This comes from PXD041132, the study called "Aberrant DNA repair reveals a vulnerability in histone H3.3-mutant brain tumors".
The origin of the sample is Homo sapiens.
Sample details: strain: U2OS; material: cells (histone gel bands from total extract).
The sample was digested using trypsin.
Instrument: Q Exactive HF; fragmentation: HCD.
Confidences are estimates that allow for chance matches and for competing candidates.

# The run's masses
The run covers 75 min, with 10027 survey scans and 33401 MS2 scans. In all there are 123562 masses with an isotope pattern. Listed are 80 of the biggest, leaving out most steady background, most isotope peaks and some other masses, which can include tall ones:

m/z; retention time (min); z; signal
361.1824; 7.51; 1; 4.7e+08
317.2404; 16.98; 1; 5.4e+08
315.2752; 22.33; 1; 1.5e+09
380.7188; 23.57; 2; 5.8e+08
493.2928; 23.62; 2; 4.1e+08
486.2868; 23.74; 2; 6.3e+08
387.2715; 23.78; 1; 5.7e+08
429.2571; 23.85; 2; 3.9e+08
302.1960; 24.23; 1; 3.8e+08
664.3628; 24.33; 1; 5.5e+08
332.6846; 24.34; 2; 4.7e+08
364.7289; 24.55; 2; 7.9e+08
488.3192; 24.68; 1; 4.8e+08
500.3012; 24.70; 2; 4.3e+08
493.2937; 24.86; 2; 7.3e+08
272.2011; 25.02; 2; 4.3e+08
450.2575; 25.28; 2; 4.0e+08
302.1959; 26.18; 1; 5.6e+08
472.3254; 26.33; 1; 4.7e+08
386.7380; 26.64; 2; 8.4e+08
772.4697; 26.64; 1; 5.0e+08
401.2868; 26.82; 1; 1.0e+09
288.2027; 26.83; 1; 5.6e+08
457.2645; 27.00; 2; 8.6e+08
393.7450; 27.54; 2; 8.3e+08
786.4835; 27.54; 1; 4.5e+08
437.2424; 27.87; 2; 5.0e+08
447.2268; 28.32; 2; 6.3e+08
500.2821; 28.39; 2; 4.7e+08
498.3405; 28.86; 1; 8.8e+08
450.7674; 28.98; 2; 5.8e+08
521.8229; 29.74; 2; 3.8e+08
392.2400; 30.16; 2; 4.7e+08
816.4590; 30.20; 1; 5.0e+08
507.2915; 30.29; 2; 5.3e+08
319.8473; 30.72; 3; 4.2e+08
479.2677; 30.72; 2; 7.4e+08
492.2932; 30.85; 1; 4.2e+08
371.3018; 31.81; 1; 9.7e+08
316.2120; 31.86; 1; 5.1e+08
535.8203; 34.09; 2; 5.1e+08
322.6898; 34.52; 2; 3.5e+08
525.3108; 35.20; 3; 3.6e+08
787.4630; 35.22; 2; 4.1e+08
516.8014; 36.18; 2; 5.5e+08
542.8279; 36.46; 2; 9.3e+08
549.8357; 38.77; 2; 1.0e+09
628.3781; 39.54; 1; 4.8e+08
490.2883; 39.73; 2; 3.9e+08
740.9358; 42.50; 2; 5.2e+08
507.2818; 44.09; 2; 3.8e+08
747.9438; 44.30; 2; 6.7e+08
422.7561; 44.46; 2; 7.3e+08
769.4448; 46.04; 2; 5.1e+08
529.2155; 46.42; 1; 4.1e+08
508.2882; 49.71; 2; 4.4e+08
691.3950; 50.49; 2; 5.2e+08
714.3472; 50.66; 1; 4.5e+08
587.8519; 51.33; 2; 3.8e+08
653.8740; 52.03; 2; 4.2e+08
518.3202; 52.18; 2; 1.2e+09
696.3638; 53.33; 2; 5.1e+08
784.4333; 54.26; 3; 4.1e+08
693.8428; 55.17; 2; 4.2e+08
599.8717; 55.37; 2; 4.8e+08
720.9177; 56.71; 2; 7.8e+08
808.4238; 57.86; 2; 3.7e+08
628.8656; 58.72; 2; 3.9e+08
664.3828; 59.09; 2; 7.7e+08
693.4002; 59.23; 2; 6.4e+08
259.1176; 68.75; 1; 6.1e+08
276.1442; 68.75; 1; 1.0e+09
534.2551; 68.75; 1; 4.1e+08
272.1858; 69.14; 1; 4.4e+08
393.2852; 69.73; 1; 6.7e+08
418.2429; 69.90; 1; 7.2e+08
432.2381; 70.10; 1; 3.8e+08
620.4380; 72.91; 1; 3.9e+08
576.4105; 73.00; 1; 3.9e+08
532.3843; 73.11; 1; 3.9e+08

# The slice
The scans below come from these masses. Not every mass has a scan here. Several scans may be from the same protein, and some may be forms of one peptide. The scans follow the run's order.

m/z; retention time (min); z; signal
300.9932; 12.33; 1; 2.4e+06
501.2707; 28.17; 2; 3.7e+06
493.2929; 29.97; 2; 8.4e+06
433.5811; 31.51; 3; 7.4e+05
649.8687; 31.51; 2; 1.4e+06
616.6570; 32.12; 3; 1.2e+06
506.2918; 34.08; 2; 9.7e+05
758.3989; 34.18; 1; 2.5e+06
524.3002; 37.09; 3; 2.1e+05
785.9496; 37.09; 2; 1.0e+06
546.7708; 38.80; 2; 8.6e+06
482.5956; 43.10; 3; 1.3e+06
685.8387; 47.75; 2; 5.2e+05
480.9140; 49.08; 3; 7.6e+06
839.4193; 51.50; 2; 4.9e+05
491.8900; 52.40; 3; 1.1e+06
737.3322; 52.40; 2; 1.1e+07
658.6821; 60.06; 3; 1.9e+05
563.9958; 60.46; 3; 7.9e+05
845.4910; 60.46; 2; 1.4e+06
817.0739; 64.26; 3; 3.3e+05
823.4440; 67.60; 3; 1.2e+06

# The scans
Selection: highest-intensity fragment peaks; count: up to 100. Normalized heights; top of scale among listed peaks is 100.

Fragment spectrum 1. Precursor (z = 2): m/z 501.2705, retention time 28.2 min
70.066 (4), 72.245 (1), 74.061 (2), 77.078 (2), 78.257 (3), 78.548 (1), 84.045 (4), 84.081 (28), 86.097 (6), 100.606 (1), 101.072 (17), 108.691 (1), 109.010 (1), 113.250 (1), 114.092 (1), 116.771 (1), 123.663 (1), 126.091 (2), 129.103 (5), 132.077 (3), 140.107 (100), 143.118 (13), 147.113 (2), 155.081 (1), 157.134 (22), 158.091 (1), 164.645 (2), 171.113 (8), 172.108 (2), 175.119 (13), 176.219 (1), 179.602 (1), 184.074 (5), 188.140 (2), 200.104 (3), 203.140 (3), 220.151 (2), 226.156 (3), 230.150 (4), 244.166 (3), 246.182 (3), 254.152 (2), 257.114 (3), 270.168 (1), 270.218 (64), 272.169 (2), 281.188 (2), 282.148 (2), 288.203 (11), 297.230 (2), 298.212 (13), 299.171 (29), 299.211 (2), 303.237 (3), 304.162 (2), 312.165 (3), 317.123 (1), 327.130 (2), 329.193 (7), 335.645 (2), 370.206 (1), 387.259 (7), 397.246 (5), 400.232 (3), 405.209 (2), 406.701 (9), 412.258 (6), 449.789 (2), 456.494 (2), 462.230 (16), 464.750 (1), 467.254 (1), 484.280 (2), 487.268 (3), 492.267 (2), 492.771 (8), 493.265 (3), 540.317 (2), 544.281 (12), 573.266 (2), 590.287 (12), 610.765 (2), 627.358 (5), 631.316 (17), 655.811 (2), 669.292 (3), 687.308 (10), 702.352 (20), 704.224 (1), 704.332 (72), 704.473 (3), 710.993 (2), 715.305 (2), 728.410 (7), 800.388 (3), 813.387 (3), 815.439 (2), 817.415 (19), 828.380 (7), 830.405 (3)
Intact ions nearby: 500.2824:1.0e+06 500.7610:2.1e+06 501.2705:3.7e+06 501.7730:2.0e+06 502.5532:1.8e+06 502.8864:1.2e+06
Sequence: K[Propionyl]LNQGTER [probable]
Labelled peaks:
175.12	y1
304.16	y2
405.21	y3
462.23	y4
590.29	y5
704.33	y6
817.42	y7
298.21	b2
412.26	b3
540.32	b4
299.17	b5^2
158.09	y1-NH3
573.27	y5-NH3
687.31	y6-NH3
800.39	y7-NH3
281.19	b2-NH3
157.13	a1
270.22	a2
492.27	p-H2O^2
74.06	immonium T
84.05	immonium E-H2O
86.10	immonium L/I
101.07	immonium Q

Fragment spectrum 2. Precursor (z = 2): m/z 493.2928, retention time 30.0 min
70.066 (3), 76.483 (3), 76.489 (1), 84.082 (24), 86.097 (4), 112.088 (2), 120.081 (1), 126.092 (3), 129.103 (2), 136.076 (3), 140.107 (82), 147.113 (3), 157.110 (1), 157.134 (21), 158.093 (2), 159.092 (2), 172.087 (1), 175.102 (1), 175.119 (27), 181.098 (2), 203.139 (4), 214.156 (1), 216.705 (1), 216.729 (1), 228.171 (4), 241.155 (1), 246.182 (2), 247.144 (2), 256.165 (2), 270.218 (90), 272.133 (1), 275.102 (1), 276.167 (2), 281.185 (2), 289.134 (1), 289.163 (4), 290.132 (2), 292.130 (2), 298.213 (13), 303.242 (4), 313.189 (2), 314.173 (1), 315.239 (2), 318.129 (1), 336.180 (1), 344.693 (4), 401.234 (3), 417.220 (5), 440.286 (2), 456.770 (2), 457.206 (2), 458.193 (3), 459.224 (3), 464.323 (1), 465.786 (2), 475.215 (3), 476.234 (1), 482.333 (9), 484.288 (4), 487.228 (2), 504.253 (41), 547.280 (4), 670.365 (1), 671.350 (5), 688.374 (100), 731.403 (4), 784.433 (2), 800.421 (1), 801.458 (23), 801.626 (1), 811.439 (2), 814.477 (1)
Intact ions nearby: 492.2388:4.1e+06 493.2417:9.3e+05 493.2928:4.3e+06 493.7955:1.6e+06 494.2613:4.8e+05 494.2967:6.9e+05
Sequence: K[Propionyl]IK[Propionyl]SQNR [probable]
Labelled peaks:
175.12	y1
289.16	y2
417.22	y3
504.25	y4
688.37	y5
344.69	y5^2
801.46	y6
401.23	y6^2
298.21	b2
482.33	b3
157.11	y1-H2O
158.09	y1-NH3
272.13	y2-NH3
487.23	y4-NH3
670.37	y5-H2O
671.35	y5-NH3
336.18	y5-NH3^2
784.43	y6-NH3
281.19	b2-NH3
464.32	b3-H2O
157.13	a1
270.22	a2
484.29	p-H2O^2
86.10	immonium L/I
112.09	immonium R-NH3

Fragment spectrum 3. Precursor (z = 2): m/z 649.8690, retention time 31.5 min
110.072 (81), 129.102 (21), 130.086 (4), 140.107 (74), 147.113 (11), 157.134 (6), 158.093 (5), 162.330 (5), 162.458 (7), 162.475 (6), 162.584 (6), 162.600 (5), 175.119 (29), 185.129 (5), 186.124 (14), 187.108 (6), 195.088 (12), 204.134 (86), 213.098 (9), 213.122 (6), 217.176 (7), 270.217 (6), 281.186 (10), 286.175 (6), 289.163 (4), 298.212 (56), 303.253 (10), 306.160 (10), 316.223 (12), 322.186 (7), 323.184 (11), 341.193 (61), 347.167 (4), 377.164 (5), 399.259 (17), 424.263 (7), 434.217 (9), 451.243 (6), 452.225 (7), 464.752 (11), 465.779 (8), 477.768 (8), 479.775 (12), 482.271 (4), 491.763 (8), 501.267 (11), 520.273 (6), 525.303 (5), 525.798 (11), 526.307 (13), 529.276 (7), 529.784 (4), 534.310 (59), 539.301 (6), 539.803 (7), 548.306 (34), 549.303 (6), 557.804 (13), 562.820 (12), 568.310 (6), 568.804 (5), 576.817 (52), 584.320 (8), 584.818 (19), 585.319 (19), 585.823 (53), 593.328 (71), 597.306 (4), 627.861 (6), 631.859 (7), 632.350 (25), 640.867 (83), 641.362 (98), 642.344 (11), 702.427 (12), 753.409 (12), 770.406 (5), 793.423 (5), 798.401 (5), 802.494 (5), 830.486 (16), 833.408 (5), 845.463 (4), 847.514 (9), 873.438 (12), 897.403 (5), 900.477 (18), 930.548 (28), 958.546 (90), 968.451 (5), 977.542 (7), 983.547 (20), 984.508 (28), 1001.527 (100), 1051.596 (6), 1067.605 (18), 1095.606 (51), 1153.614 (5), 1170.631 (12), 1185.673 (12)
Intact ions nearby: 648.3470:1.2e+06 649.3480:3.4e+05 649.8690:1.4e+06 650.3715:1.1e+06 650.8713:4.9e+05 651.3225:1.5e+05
Sequence: IK[Propionyl]TFRQQHGK [probable]
Labelled peaks:
147.11	y1
204.13	y2
341.19	y3
597.31	y5
753.41	y6
900.48	y7
1001.53	y8
501.27	y8^2
593.33	y9^2
298.21	b2
399.26	b3
702.43	b5
830.49	b6
958.55	b7
479.78	b7^2
1095.61	b8
548.31	b8^2
576.82	b9^2
129.10	y1-H2O
130.09	y1-NH3
186.12	y2-H2O
187.11	y2-NH3
323.18	y3-H2O
451.24	y4-H2O
452.23	y4-NH3
984.51	y8-NH3
584.32	y9-H2O^2
584.82	y9-NH3^2
281.19	b2-NH3
539.30	b8-H2O^2
270.22	a2
802.49	a6
930.55	a7
1067.61	a8
640.87	p-H2O^2
641.36	p-NH3^2
195.09	HG internal
286.18	K[Propionyl]T internal
110.07	immonium H
539.80	b8-H2O^2 isotope
585.32	y9-NH3^2 isotope

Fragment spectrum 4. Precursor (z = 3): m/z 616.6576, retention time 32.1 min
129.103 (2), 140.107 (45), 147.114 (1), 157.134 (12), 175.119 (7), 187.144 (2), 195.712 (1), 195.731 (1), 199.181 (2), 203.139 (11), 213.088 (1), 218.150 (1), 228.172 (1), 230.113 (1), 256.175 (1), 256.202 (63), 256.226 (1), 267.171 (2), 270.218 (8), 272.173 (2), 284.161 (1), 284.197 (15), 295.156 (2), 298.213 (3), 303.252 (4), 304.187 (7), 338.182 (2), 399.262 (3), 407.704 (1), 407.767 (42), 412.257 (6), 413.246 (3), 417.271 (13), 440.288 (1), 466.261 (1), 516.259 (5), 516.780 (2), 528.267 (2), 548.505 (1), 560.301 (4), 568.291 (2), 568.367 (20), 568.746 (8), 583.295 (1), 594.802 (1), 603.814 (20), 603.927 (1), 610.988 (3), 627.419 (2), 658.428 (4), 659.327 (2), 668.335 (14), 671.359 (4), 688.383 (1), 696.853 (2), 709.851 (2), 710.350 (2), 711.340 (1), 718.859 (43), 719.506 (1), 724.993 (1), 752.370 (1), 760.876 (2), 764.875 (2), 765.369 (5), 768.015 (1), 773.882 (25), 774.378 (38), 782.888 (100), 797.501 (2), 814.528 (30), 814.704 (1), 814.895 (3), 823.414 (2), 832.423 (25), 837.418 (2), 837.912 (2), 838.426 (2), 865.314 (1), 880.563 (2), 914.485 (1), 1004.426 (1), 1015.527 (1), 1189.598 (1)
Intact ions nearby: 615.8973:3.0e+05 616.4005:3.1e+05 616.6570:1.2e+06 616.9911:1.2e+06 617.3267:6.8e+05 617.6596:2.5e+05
Sequence: K[Propionyl]VQTESSTGSVGSNRVR [probable]
Labelled peaks:
175.12	y1
688.38	y6
466.26	y9^2
516.78	y10^2
560.30	y11^2
603.81	y12^2
668.34	y13^2
718.86	y14^2
782.89	y15^2
832.42	y16^2
284.20	b2
412.26	b3
837.42	b16^2
256.18	y2-H2O
671.36	y6-NH3
914.49	y9-NH3
1015.53	y10-NH3
1189.60	y12-NH3
594.80	y12-H2O^2
659.33	y13-H2O^2
710.35	y14-NH3^2
773.88	y15-H2O^2
774.38	y15-NH3^2
823.41	y16-H2O^2
267.17	b2-NH3
157.13	a1
256.20	a2
610.99	p-NH3^3
230.11	QT internal
837.91	b16^2 isotope

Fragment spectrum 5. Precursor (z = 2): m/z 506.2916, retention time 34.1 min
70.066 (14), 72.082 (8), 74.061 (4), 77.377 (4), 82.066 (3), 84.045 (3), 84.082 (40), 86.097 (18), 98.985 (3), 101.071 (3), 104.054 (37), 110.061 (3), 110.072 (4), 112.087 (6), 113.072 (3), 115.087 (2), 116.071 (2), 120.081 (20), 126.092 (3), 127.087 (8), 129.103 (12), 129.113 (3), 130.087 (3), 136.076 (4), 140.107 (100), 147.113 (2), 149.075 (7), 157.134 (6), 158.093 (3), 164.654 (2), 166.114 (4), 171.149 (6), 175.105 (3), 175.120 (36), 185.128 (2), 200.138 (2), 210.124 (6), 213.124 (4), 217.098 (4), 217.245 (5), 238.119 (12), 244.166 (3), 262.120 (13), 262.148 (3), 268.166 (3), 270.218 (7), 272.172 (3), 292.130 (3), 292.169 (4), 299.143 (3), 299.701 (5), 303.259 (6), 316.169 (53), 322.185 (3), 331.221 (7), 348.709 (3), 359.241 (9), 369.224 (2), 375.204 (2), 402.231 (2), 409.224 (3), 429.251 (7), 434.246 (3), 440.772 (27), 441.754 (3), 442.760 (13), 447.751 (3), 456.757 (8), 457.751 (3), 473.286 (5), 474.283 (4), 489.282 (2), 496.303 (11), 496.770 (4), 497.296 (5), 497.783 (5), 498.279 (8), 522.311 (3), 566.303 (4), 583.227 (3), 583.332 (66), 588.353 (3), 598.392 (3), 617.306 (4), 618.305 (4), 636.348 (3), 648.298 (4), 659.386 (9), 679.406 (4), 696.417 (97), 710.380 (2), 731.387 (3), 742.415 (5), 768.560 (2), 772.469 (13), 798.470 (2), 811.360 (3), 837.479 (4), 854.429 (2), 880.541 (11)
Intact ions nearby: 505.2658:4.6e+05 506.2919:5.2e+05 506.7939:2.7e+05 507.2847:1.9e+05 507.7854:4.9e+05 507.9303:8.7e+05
Sequence: MK[Propionyl]ISHK[Propionyl]R [probable]
Labelled peaks:
175.12	y1
359.24	y2
496.30	y3
583.33	y4
292.17	y4^2
696.42	y5
348.71	y5^2
880.54	y6
440.77	y6^2
316.17	b2
429.25	b3
837.48	b6
158.09	y1-NH3
566.30	y4-NH3
299.14	b2-NH3
498.28	b4-H2O
497.30	p-H2O^2
497.78	p-NH3^2
409.22	SHK[Propionyl] internal
86.10	immonium L/I
104.05	immonium M
110.07	immonium H
112.09	immonium R-NH3
129.11	immonium R

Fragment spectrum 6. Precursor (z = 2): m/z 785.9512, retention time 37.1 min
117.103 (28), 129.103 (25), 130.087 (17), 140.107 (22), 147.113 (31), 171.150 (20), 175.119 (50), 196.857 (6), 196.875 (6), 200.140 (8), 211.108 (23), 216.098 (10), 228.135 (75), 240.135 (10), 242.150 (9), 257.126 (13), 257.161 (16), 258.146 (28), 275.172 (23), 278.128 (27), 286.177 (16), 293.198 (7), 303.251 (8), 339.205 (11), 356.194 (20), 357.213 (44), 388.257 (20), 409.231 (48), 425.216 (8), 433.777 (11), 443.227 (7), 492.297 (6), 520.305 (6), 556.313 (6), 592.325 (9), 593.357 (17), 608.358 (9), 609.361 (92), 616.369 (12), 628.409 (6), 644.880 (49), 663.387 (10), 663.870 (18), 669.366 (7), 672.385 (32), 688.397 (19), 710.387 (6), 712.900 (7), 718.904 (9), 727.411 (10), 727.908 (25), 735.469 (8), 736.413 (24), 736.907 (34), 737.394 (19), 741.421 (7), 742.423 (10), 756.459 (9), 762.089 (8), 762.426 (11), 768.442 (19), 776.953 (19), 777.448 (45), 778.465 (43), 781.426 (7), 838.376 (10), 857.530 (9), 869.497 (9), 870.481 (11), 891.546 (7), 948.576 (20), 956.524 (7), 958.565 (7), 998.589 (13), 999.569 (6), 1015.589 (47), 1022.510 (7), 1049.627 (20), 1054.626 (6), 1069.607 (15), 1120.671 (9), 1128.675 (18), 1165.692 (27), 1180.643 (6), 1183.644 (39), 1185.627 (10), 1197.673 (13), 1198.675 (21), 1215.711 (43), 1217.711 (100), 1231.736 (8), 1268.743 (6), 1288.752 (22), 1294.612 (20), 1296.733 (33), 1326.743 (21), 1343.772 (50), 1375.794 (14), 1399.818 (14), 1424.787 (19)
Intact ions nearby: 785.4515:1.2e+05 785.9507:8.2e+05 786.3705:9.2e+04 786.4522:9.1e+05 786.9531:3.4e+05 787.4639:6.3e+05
Sequence: VQQSLGTRK[Propionyl]ELQK [probable]
Labelled peaks:
147.11	y1
275.17	y2
388.26	y3
857.53	y6
958.57	y7
1015.59	y8
1128.68	y9
1215.71	y10
608.36	y10^2
1343.77	y11
672.39	y11^2
736.41	y12^2
228.14	b2
356.19	b3
443.23	b4
556.31	b5
870.48	b8
1183.64	b10
592.33	b10^2
1296.73	b11
1424.79	b12
712.90	b12^2
129.10	y1-H2O
130.09	y1-NH3
257.16	y2-H2O
258.15	y2-NH3
1198.68	y10-NH3
1326.74	y11-NH3
663.39	y11-H2O^2
663.87	y11-NH3^2
727.41	y12-H2O^2
727.91	y12-NH3^2
211.11	b2-NH3
425.22	b4-H2O
200.14	a2
1268.74	a11
776.95	p-H2O^2
777.45	p-NH3^2
216.10	QS internal
242.15	LQ internal
257.13	QQ internal

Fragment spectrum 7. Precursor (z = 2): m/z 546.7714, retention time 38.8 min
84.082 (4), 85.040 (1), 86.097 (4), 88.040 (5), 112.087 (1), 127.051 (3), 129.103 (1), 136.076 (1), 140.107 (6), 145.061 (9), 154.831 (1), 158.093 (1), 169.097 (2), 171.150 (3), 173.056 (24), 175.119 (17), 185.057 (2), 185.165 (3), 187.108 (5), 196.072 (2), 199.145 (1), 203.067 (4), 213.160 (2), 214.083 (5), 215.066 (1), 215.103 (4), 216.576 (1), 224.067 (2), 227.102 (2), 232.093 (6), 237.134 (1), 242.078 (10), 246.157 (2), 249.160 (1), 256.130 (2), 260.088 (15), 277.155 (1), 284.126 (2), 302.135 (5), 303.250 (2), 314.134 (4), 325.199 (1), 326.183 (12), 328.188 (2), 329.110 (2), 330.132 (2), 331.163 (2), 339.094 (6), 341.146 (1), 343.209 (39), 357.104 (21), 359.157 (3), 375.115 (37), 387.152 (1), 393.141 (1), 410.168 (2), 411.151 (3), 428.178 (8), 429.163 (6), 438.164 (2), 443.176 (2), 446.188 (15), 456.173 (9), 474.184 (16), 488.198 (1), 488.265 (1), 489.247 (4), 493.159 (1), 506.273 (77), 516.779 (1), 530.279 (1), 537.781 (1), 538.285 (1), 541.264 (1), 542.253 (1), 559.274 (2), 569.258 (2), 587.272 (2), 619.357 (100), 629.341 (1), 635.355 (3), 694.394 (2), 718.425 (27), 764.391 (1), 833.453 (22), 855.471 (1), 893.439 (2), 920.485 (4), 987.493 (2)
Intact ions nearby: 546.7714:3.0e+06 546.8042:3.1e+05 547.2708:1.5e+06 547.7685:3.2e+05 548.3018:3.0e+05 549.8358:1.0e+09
Sequence: DGSDVIYPAR [confident]
Labelled peaks:
175.12	y1
246.16	y2
343.21	y3
506.27	y4
619.36	y5
718.43	y6
833.45	y7
920.49	y8
173.06	b2
260.09	b3
375.12	b4
474.18	b5
587.27	b6
158.09	y1-NH3
325.20	y3-H2O
326.18	y3-NH3
488.27	y4-H2O
242.08	b3-H2O
357.10	b4-H2O
456.17	b5-H2O
569.26	b6-H2O
88.04	a1
145.06	a2
232.09	a3
446.19	a5
559.27	a6
169.10	PA internal
185.06	SD-H2O internal
185.17	VI-CO internal
187.11	DV-CO internal
203.07	SD internal
213.16	VI internal
215.10	DV internal
249.16	IY-CO internal
277.16	IY internal
284.13	SDV-H2O internal
302.14	SDV internal
328.19	DVI internal
359.16	GSDV internal
86.10	immonium L/I
112.09	immonium R-NH3
136.08	immonium Y

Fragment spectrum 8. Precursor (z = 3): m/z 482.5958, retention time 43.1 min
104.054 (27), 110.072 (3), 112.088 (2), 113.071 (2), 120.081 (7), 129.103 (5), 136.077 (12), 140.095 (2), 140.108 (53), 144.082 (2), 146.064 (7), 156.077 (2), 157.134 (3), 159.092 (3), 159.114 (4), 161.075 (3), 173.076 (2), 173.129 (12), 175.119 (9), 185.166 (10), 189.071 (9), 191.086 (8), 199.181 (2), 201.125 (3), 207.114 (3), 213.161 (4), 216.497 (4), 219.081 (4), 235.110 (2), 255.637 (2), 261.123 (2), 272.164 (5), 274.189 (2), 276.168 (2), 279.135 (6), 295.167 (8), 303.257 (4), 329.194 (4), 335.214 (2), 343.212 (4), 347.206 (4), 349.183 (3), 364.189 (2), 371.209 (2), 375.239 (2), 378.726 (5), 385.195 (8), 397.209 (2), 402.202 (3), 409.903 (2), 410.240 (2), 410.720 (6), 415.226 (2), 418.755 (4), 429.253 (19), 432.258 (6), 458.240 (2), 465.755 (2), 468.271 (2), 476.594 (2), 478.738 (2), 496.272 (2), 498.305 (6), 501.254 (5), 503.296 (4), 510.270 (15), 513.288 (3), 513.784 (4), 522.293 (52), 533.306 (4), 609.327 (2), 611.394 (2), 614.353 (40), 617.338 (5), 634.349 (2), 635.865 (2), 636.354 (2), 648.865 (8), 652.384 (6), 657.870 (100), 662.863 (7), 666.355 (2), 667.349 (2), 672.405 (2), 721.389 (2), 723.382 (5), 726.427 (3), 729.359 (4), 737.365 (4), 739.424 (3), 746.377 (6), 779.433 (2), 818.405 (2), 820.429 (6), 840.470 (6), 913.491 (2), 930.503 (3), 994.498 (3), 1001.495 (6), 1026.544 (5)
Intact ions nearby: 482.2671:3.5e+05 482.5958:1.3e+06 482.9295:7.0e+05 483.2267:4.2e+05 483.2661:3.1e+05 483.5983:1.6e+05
Sequence: LVDSVK[Propionyl]ENAGTVR at M+2 [possible]
Labelled peaks:
175.12	y1
274.19	y2
375.24	y3
432.26	y4
503.30	y5
617.34	y6
746.38	y7
930.50	y8
465.76	y8^2
213.16	b2
729.36	y7-NH3
397.21	b4-H2O
185.17	a2
112.09	immonium R-NH3

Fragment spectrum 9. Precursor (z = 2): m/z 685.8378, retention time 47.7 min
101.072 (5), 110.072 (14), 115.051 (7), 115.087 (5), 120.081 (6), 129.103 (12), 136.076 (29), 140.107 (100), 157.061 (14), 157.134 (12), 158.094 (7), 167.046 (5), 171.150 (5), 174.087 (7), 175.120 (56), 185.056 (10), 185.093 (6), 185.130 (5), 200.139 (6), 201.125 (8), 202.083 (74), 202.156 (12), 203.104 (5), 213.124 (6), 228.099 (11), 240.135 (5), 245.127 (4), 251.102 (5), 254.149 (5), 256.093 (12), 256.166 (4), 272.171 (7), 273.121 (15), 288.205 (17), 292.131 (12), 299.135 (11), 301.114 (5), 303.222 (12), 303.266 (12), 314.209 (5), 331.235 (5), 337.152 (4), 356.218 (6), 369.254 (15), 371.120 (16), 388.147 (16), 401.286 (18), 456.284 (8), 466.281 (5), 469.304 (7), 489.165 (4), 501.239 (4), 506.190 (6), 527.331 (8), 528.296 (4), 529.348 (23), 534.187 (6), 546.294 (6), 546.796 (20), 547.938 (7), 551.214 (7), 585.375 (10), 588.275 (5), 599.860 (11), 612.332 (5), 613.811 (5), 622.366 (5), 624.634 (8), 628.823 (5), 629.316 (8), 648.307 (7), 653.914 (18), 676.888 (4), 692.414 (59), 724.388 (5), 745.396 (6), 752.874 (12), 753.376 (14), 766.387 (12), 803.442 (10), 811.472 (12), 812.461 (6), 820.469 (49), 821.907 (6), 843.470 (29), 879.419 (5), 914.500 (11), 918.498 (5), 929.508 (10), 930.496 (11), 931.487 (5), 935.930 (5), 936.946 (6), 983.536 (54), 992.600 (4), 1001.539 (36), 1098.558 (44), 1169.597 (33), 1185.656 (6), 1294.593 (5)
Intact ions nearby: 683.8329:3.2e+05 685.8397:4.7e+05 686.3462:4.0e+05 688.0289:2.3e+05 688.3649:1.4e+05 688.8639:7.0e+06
Sequence: SNADYQYQLLR [confident]
Labelled peaks:
175.12	y1
288.21	y2
401.29	y3
529.35	y4
692.41	y5
820.47	y6
983.54	y7
1098.56	y8
1169.60	y9
202.08	b2
273.12	b3
388.15	b4
551.21	b5
158.09	y1-NH3
803.44	y6-NH3
185.06	b2-NH3
256.09	b3-NH3
371.12	b4-NH3
534.19	b5-NH3
174.09	a2
245.13	a3
292.13	YQ internal
301.11	NAD internal
101.07	immonium Q
136.08	immonium Y

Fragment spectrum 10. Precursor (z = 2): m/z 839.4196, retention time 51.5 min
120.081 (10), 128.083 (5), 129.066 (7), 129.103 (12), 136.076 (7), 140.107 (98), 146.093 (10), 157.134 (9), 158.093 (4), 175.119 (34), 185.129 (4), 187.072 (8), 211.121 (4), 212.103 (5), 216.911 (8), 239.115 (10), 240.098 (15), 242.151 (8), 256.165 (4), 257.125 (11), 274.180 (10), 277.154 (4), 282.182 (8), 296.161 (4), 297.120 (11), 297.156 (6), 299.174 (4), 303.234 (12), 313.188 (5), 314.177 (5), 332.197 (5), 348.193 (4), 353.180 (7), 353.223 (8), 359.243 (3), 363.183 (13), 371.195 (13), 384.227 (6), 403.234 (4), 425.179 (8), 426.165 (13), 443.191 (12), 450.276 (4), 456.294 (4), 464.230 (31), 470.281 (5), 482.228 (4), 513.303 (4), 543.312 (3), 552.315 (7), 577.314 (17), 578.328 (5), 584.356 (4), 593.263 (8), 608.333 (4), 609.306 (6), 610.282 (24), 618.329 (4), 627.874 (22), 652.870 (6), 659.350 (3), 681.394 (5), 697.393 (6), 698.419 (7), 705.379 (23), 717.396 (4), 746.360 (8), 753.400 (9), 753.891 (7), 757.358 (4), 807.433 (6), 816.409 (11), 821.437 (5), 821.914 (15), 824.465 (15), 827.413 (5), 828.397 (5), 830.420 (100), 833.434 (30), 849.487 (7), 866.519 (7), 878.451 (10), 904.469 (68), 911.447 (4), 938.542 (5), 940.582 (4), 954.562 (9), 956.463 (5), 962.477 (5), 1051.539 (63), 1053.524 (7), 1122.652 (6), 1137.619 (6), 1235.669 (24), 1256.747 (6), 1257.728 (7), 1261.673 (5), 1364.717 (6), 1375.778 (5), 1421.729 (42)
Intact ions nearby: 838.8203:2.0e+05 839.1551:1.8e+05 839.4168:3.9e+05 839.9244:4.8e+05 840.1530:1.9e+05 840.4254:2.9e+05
Sequence: QQGEK[Propionyl]FAQQITGMR [probable]
Labelled peaks:
175.12	y1
363.18	y3
464.23	y4
577.31	y5
705.38	y6
833.43	y7
904.47	y8
1051.54	y9
1235.67	y10
618.33	y10^2
1364.72	y11
1421.73	y12
257.13	b2
443.19	b4
158.09	y1-NH3
816.41	y7-NH3
239.12	b2-H2O
240.10	b2-NH3
297.12	b3-NH3
425.18	b4-H2O
426.17	b4-NH3
609.31	b5-H2O
610.28	b5-NH3
757.36	b6-NH3
827.41	b7-H2O
828.40	b7-NH3
956.46	b8-NH3
830.42	p-H2O^2
187.07	GE internal
242.15	QI internal
332.20	K[Propionyl]F internal
371.20	GEK[Propionyl] internal
403.23	K[Propionyl]FA internal
120.08	immonium F

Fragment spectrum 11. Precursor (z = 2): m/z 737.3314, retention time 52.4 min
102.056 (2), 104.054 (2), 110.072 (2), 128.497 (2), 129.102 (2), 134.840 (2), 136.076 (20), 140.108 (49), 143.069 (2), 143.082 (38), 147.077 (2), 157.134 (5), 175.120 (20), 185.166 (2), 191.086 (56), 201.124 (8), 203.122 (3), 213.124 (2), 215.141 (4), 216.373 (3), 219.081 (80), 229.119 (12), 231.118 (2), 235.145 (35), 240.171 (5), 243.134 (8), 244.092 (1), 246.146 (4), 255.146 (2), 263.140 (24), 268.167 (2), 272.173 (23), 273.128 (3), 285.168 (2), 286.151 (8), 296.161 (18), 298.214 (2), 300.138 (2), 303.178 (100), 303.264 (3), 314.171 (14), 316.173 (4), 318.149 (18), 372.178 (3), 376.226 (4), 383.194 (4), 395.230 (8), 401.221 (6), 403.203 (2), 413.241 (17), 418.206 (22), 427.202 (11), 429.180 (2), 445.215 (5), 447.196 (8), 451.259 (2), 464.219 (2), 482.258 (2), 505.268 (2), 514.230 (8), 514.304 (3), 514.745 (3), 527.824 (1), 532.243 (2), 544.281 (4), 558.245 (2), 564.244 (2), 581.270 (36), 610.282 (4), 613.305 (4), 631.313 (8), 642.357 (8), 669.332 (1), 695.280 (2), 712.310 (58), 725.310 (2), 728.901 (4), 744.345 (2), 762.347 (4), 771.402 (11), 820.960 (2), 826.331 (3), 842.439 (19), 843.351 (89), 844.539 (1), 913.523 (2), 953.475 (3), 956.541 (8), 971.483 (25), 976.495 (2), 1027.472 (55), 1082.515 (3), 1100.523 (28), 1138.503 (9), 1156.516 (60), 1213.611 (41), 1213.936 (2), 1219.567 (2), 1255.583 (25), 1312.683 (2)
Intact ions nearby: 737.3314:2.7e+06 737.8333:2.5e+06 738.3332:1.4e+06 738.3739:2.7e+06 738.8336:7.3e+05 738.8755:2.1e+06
Sequence: SMVEK[Propionyl]MMYDQR [probable]
Labelled peaks:
175.12	y1
303.18	y2
418.21	y3
581.27	y4
712.31	y5
843.35	y6
1027.47	y7
1156.52	y8
1255.58	y9
219.08	b2
318.15	b3
447.20	b4
631.31	b5
762.35	b6
285.17	y2-H2O
286.15	y2-NH3
564.24	y4-NH3
695.28	y5-NH3
826.33	y6-NH3
1138.50	y8-H2O
300.14	b3-H2O
429.18	b4-H2O
613.31	b5-H2O
744.35	b6-H2O
191.09	a2
201.12	VE-CO internal
203.12	MV-CO internal
229.12	VE internal
231.12	MV internal
244.09	DQ internal
296.16	EK[Propionyl]-H2O internal
314.17	EK[Propionyl] internal
316.17	K[Propionyl]M internal
395.23	VEK[Propionyl]-H2O internal
413.24	VEK[Propionyl] internal
427.20	EK[Propionyl]M-H2O internal
445.22	EK[Propionyl]M internal
544.28	MVEK[Propionyl] internal
102.06	immonium E
104.05	immonium M
136.08	immonium Y

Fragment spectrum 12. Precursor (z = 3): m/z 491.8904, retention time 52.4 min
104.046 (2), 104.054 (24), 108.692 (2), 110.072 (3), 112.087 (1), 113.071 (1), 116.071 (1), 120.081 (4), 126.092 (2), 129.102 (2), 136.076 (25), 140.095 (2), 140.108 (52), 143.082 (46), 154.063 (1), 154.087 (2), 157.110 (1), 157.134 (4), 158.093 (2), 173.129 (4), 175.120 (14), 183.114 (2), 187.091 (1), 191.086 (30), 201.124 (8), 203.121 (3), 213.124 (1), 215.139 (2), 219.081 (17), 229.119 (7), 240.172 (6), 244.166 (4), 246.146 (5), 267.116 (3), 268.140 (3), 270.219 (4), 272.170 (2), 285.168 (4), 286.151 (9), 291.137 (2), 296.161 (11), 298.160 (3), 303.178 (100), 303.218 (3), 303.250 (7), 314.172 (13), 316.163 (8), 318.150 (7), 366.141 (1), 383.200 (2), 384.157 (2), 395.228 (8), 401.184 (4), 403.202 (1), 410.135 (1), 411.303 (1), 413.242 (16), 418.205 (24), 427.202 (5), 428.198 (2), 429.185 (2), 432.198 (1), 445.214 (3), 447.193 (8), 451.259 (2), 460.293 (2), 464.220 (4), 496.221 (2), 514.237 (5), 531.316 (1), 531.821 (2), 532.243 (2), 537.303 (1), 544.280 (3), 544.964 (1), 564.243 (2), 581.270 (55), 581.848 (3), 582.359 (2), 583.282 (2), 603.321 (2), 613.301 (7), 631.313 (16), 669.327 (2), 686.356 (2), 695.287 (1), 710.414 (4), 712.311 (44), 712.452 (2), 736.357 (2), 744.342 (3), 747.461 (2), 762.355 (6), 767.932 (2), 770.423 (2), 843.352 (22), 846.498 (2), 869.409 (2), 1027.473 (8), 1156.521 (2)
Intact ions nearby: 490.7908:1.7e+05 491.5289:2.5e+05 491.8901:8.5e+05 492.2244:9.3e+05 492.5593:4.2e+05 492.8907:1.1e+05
Same neutral mass as scan 11, in a different charge state and at about the same time. Shared peaks include scan 11's y1, y2, y3, y4, y5, y6, y7 and y8.
Sequence: SMVEK[Propionyl]MMYDQR [probable]
Labelled peaks:
175.12	y1
303.18	y2
418.21	y3
581.27	y4
291.14	y4^2
712.31	y5
843.35	y6
1027.47	y7
514.24	y7^2
1156.52	y8
219.08	b2
318.15	b3
447.19	b4
631.31	b5
316.16	b5^2
762.36	b6
157.11	y1-H2O
158.09	y1-NH3
285.17	y2-H2O
286.15	y2-NH3
401.18	y3-NH3
564.24	y4-NH3
695.29	y5-NH3
429.19	b4-H2O
613.30	b5-H2O
744.34	b6-H2O
191.09	a2
603.32	a5
201.12	VE-CO internal
229.12	VE internal
296.16	EK[Propionyl]-H2O internal
314.17	EK[Propionyl] internal
395.23	VEK[Propionyl]-H2O internal
413.24	VEK[Propionyl] internal
427.20	EK[Propionyl]M-H2O internal
445.21	EK[Propionyl]M internal
544.28	MVEK[Propionyl] internal
104.05	immonium M
112.09	immonium R-NH3
136.08	immonium Y

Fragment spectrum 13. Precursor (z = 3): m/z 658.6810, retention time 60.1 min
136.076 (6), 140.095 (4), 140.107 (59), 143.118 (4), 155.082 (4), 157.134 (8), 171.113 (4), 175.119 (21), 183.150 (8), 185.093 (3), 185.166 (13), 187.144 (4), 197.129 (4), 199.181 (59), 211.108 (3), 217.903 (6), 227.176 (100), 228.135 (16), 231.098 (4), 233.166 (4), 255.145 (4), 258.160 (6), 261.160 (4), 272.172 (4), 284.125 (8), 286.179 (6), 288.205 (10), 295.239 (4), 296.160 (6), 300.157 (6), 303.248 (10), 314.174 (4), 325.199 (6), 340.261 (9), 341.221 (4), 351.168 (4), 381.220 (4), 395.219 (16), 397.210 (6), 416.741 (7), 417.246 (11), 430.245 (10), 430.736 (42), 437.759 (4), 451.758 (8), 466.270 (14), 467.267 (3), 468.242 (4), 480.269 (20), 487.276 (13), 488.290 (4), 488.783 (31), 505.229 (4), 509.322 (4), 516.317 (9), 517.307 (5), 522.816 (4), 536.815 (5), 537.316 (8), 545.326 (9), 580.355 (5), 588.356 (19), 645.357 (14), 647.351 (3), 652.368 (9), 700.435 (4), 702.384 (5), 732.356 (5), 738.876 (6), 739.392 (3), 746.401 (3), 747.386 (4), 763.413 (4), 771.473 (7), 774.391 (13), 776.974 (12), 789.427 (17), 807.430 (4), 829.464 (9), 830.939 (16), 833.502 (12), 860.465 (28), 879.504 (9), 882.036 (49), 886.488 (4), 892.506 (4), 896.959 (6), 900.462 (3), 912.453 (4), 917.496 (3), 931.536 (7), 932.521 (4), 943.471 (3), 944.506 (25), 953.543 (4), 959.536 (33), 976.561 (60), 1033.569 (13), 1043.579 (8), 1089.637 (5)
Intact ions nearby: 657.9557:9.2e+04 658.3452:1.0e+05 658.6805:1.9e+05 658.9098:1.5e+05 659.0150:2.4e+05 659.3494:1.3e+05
Sequence: VQLFEDPTVDK[Propionyl]EVEIR at M+1 [possible]
Labelled peaks:
175.12	y1
288.21	y2
417.25	y3
516.32	y4
645.36	y5
944.51	y7
1043.58	y8
228.14	b2
341.22	b3
488.29	b4
732.36	b6
314.17	y5-H2O^2
211.11	b2-NH3
912.45	b8-H2O

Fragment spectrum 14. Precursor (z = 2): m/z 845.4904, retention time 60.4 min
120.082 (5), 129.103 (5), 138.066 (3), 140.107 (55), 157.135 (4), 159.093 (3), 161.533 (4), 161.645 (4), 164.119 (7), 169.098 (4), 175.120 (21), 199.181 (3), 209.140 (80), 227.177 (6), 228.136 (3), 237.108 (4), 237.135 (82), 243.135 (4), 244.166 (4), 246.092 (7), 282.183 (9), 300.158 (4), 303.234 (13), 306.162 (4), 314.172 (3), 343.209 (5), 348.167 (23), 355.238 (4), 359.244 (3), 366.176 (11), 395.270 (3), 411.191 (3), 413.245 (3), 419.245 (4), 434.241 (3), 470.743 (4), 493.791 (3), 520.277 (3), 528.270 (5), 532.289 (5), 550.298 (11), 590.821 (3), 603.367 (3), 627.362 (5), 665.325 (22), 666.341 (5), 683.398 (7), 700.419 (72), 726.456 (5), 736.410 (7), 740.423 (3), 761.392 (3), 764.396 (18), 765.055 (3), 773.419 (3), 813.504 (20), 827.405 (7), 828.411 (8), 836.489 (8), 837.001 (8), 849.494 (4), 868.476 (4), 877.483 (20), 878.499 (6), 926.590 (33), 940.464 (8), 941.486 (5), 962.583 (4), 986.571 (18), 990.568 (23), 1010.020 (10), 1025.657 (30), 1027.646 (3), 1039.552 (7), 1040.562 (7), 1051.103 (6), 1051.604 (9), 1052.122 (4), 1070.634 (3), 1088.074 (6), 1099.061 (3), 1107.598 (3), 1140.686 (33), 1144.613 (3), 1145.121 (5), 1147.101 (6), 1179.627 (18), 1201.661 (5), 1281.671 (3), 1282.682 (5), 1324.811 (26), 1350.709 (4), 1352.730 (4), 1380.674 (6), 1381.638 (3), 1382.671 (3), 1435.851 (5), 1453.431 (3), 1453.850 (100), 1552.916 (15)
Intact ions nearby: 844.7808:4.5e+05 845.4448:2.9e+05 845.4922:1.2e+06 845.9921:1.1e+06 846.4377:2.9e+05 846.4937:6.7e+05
Sequence: HVEK[Propionyl]DVLIPK[Propionyl]IMR [probable]
Labelled peaks:
175.12	y1
306.16	y2
419.25	y3
603.37	y4
700.42	y5
813.50	y6
926.59	y7
1025.66	y8
1140.69	y9
1324.81	y10
1453.85	y11
1552.92	y12
237.14	b2
366.18	b3
550.30	b4
665.33	b5
764.40	b6
877.48	b7
990.57	b8
683.40	y5-NH3
1435.85	y11-H2O
348.17	b3-H2O
532.29	b4-H2O
627.36	b10-H2O^2
209.14	a2
836.49	p-H2O^2
199.18	LI-CO internal
227.18	LI internal
282.18	PK[Propionyl] internal
300.16	K[Propionyl]D internal
314.17	EK[Propionyl] internal
528.27	VEK[Propionyl]D internal

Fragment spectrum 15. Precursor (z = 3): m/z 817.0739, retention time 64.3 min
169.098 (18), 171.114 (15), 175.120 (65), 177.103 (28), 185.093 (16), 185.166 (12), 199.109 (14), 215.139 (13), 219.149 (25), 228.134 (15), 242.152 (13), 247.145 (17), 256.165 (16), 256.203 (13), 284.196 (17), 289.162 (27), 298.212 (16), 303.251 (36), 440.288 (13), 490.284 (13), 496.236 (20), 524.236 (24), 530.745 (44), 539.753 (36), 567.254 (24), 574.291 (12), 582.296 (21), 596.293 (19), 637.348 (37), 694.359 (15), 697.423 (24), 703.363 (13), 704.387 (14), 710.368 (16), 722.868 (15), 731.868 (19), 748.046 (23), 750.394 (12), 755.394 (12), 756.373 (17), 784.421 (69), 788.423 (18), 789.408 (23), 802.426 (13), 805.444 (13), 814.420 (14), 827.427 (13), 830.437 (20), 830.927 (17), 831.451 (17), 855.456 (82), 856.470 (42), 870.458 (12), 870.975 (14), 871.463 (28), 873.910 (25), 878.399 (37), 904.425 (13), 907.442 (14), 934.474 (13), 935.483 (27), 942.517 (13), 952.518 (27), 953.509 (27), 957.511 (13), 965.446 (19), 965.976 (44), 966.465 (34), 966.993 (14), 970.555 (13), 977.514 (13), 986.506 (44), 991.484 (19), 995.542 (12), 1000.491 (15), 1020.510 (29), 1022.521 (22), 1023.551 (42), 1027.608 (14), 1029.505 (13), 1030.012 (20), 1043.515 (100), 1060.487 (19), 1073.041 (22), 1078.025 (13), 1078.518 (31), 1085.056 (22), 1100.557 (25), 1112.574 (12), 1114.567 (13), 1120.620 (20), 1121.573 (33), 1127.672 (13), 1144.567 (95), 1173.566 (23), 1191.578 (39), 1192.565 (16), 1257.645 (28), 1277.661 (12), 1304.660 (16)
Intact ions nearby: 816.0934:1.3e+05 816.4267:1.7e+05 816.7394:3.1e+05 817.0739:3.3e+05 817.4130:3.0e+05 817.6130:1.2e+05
Sequence: IGPQHQAGSDSLLTGMAFFK[Propionyl]MR at M+1 [probable]
Labelled peaks:
175.12	y1
490.28	y3
637.35	y4
784.42	y5
855.46	y6
986.51	y7
1043.52	y8
1144.57	y9
1257.65	y10
171.11	b2
789.41	b8
496.24	b10^2
539.75	b11^2
1191.58	b12
596.29	b12^2
1304.66	b13
703.36	b14^2
731.87	b15^2
1060.49	b11-H2O
530.75	b11-H2O^2
1173.57	b12-H2O
694.36	b14-H2O^2
722.87	b15-H2O^2

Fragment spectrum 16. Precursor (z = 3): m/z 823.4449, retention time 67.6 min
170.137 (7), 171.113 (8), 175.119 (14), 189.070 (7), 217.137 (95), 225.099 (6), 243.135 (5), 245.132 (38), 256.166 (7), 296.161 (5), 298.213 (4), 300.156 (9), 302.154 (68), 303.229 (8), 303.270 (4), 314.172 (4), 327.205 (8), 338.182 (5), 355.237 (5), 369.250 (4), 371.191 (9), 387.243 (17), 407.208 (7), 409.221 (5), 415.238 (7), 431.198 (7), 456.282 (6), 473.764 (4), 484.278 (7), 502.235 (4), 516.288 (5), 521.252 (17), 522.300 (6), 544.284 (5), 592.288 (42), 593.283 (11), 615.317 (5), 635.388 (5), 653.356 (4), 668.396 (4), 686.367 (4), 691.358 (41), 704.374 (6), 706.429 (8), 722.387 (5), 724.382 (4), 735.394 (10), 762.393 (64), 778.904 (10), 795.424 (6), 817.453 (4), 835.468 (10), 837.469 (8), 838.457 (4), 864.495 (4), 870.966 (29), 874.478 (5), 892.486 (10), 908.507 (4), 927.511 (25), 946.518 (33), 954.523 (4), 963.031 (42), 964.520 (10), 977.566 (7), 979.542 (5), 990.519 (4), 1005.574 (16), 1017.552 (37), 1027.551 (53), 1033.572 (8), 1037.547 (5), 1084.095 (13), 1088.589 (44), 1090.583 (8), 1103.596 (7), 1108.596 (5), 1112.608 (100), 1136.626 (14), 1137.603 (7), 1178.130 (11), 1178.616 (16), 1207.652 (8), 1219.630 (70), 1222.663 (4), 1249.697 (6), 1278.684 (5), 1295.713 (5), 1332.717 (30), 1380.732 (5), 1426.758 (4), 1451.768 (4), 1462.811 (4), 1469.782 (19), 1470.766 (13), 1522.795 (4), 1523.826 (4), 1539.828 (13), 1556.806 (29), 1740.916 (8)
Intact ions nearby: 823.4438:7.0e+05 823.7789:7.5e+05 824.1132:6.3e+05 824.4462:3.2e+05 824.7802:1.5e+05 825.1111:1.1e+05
Sequence: LMGLEALK[Propionyl]SHIMAAK[Propionyl]AVANTMR [probable]
Labelled peaks:
175.12	y1
407.21	y3
521.25	y4
592.29	y5
691.36	y6
762.39	y7
946.52	y8
473.76	y8^2
1017.55	y9
1088.59	y10
1219.63	y11
1332.72	y12
1469.78	y13
735.39	y13^2
1556.81	y14
778.90	y14^2
1740.92	y15
870.97	y15^2
927.51	y16^2
963.03	y17^2
1027.55	y18^2
1084.10	y19^2
1112.61	y20^2
1178.13	y21^2
245.13	b2
302.15	b3
415.24	b4
544.28	b5
615.32	b6
1136.63	b10
1249.70	b11
1380.73	b12
1451.77	b13
954.52	y17-NH3^2
1103.60	y20-H2O^2
217.14	a2
387.24	a4
516.29	a5
817.45	p-H2O^3
171.11	GL internal
189.07	MG internal
225.10	SH internal
243.14	LE internal
256.17	AK[Propionyl] internal
296.16	LEA-H2O internal
298.21	LK[Propionyl] internal
300.16	GLE internal
314.17	LEA internal
327.21	AAK[Propionyl] internal
338.18	SHI internal
355.24	K[Propionyl]AV internal
369.25	ALK[Propionyl] internal
371.19	GLEA internal
409.22	K[Propionyl]SH internal
431.20	MGLE internal
456.28	ALK[Propionyl]S internal

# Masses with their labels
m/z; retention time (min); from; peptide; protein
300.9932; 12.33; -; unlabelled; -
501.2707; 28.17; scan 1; K[Propionyl]LNQGTER; POR
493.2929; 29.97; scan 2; K[Propionyl]IK[Propionyl]SQNR; PRPF38A
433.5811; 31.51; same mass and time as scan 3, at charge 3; IK[Propionyl]TFRQQHGK; CS
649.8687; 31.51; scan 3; IK[Propionyl]TFRQQHGK; CS
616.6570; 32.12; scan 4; K[Propionyl]VQTESSTGSVGSNRVR; PELO
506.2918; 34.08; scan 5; MK[Propionyl]ISHK[Propionyl]R; DNAJB1
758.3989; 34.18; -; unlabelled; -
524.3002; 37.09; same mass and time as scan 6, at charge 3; VQQSLGTRK[Propionyl]ELQK; BZW2
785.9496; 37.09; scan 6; VQQSLGTRK[Propionyl]ELQK; BZW2
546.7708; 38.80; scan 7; DGSDVIYPAR; DNAJB1
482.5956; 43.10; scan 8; LVDSVK[Propionyl]ENAGTVR at M+2 (only a guess); PELO, if the peptide is right
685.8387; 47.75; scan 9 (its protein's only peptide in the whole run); SNADYQYQLLR; CNOT7 (rests on one peptide)
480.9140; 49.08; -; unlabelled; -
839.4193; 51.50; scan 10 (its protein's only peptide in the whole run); QQGEK[Propionyl]FAQQITGMR; RAB12 (rests on one peptide)
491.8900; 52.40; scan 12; SMVEK[Propionyl]MMYDQR; NUDC
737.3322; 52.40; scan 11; SMVEK[Propionyl]MMYDQR; NUDC
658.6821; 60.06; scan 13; VQLFEDPTVDK[Propionyl]EVEIR at M+1 (only a guess); MNAT1, if the peptide is right
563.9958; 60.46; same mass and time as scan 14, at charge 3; HVEK[Propionyl]DVLIPK[Propionyl]IMR; CMC1
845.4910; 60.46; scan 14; HVEK[Propionyl]DVLIPK[Propionyl]IMR; CMC1
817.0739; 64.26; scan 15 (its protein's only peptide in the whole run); IGPQHQAGSDSLLTGMAFFK[Propionyl]MR at M+1; CNOT7 (rests on one peptide)
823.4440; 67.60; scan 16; LMGLEALK[Propionyl]SHIMAAK[Propionyl]AVANTMR; CCT5

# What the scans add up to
- Scans 5 and 7: 2 peptides of DnaJ homolog subfamily B member 1 (DNAJB1, P25685). These scans cover residues 183-189 and 250-259 of its 340 residues.
- Scans 9 and 15: 2 peptides of CCR4-NOT transcription complex subunit 7 (CNOT7, Q9UIV1). These scans cover residues 56-66 and 221-242 of its 285 residues.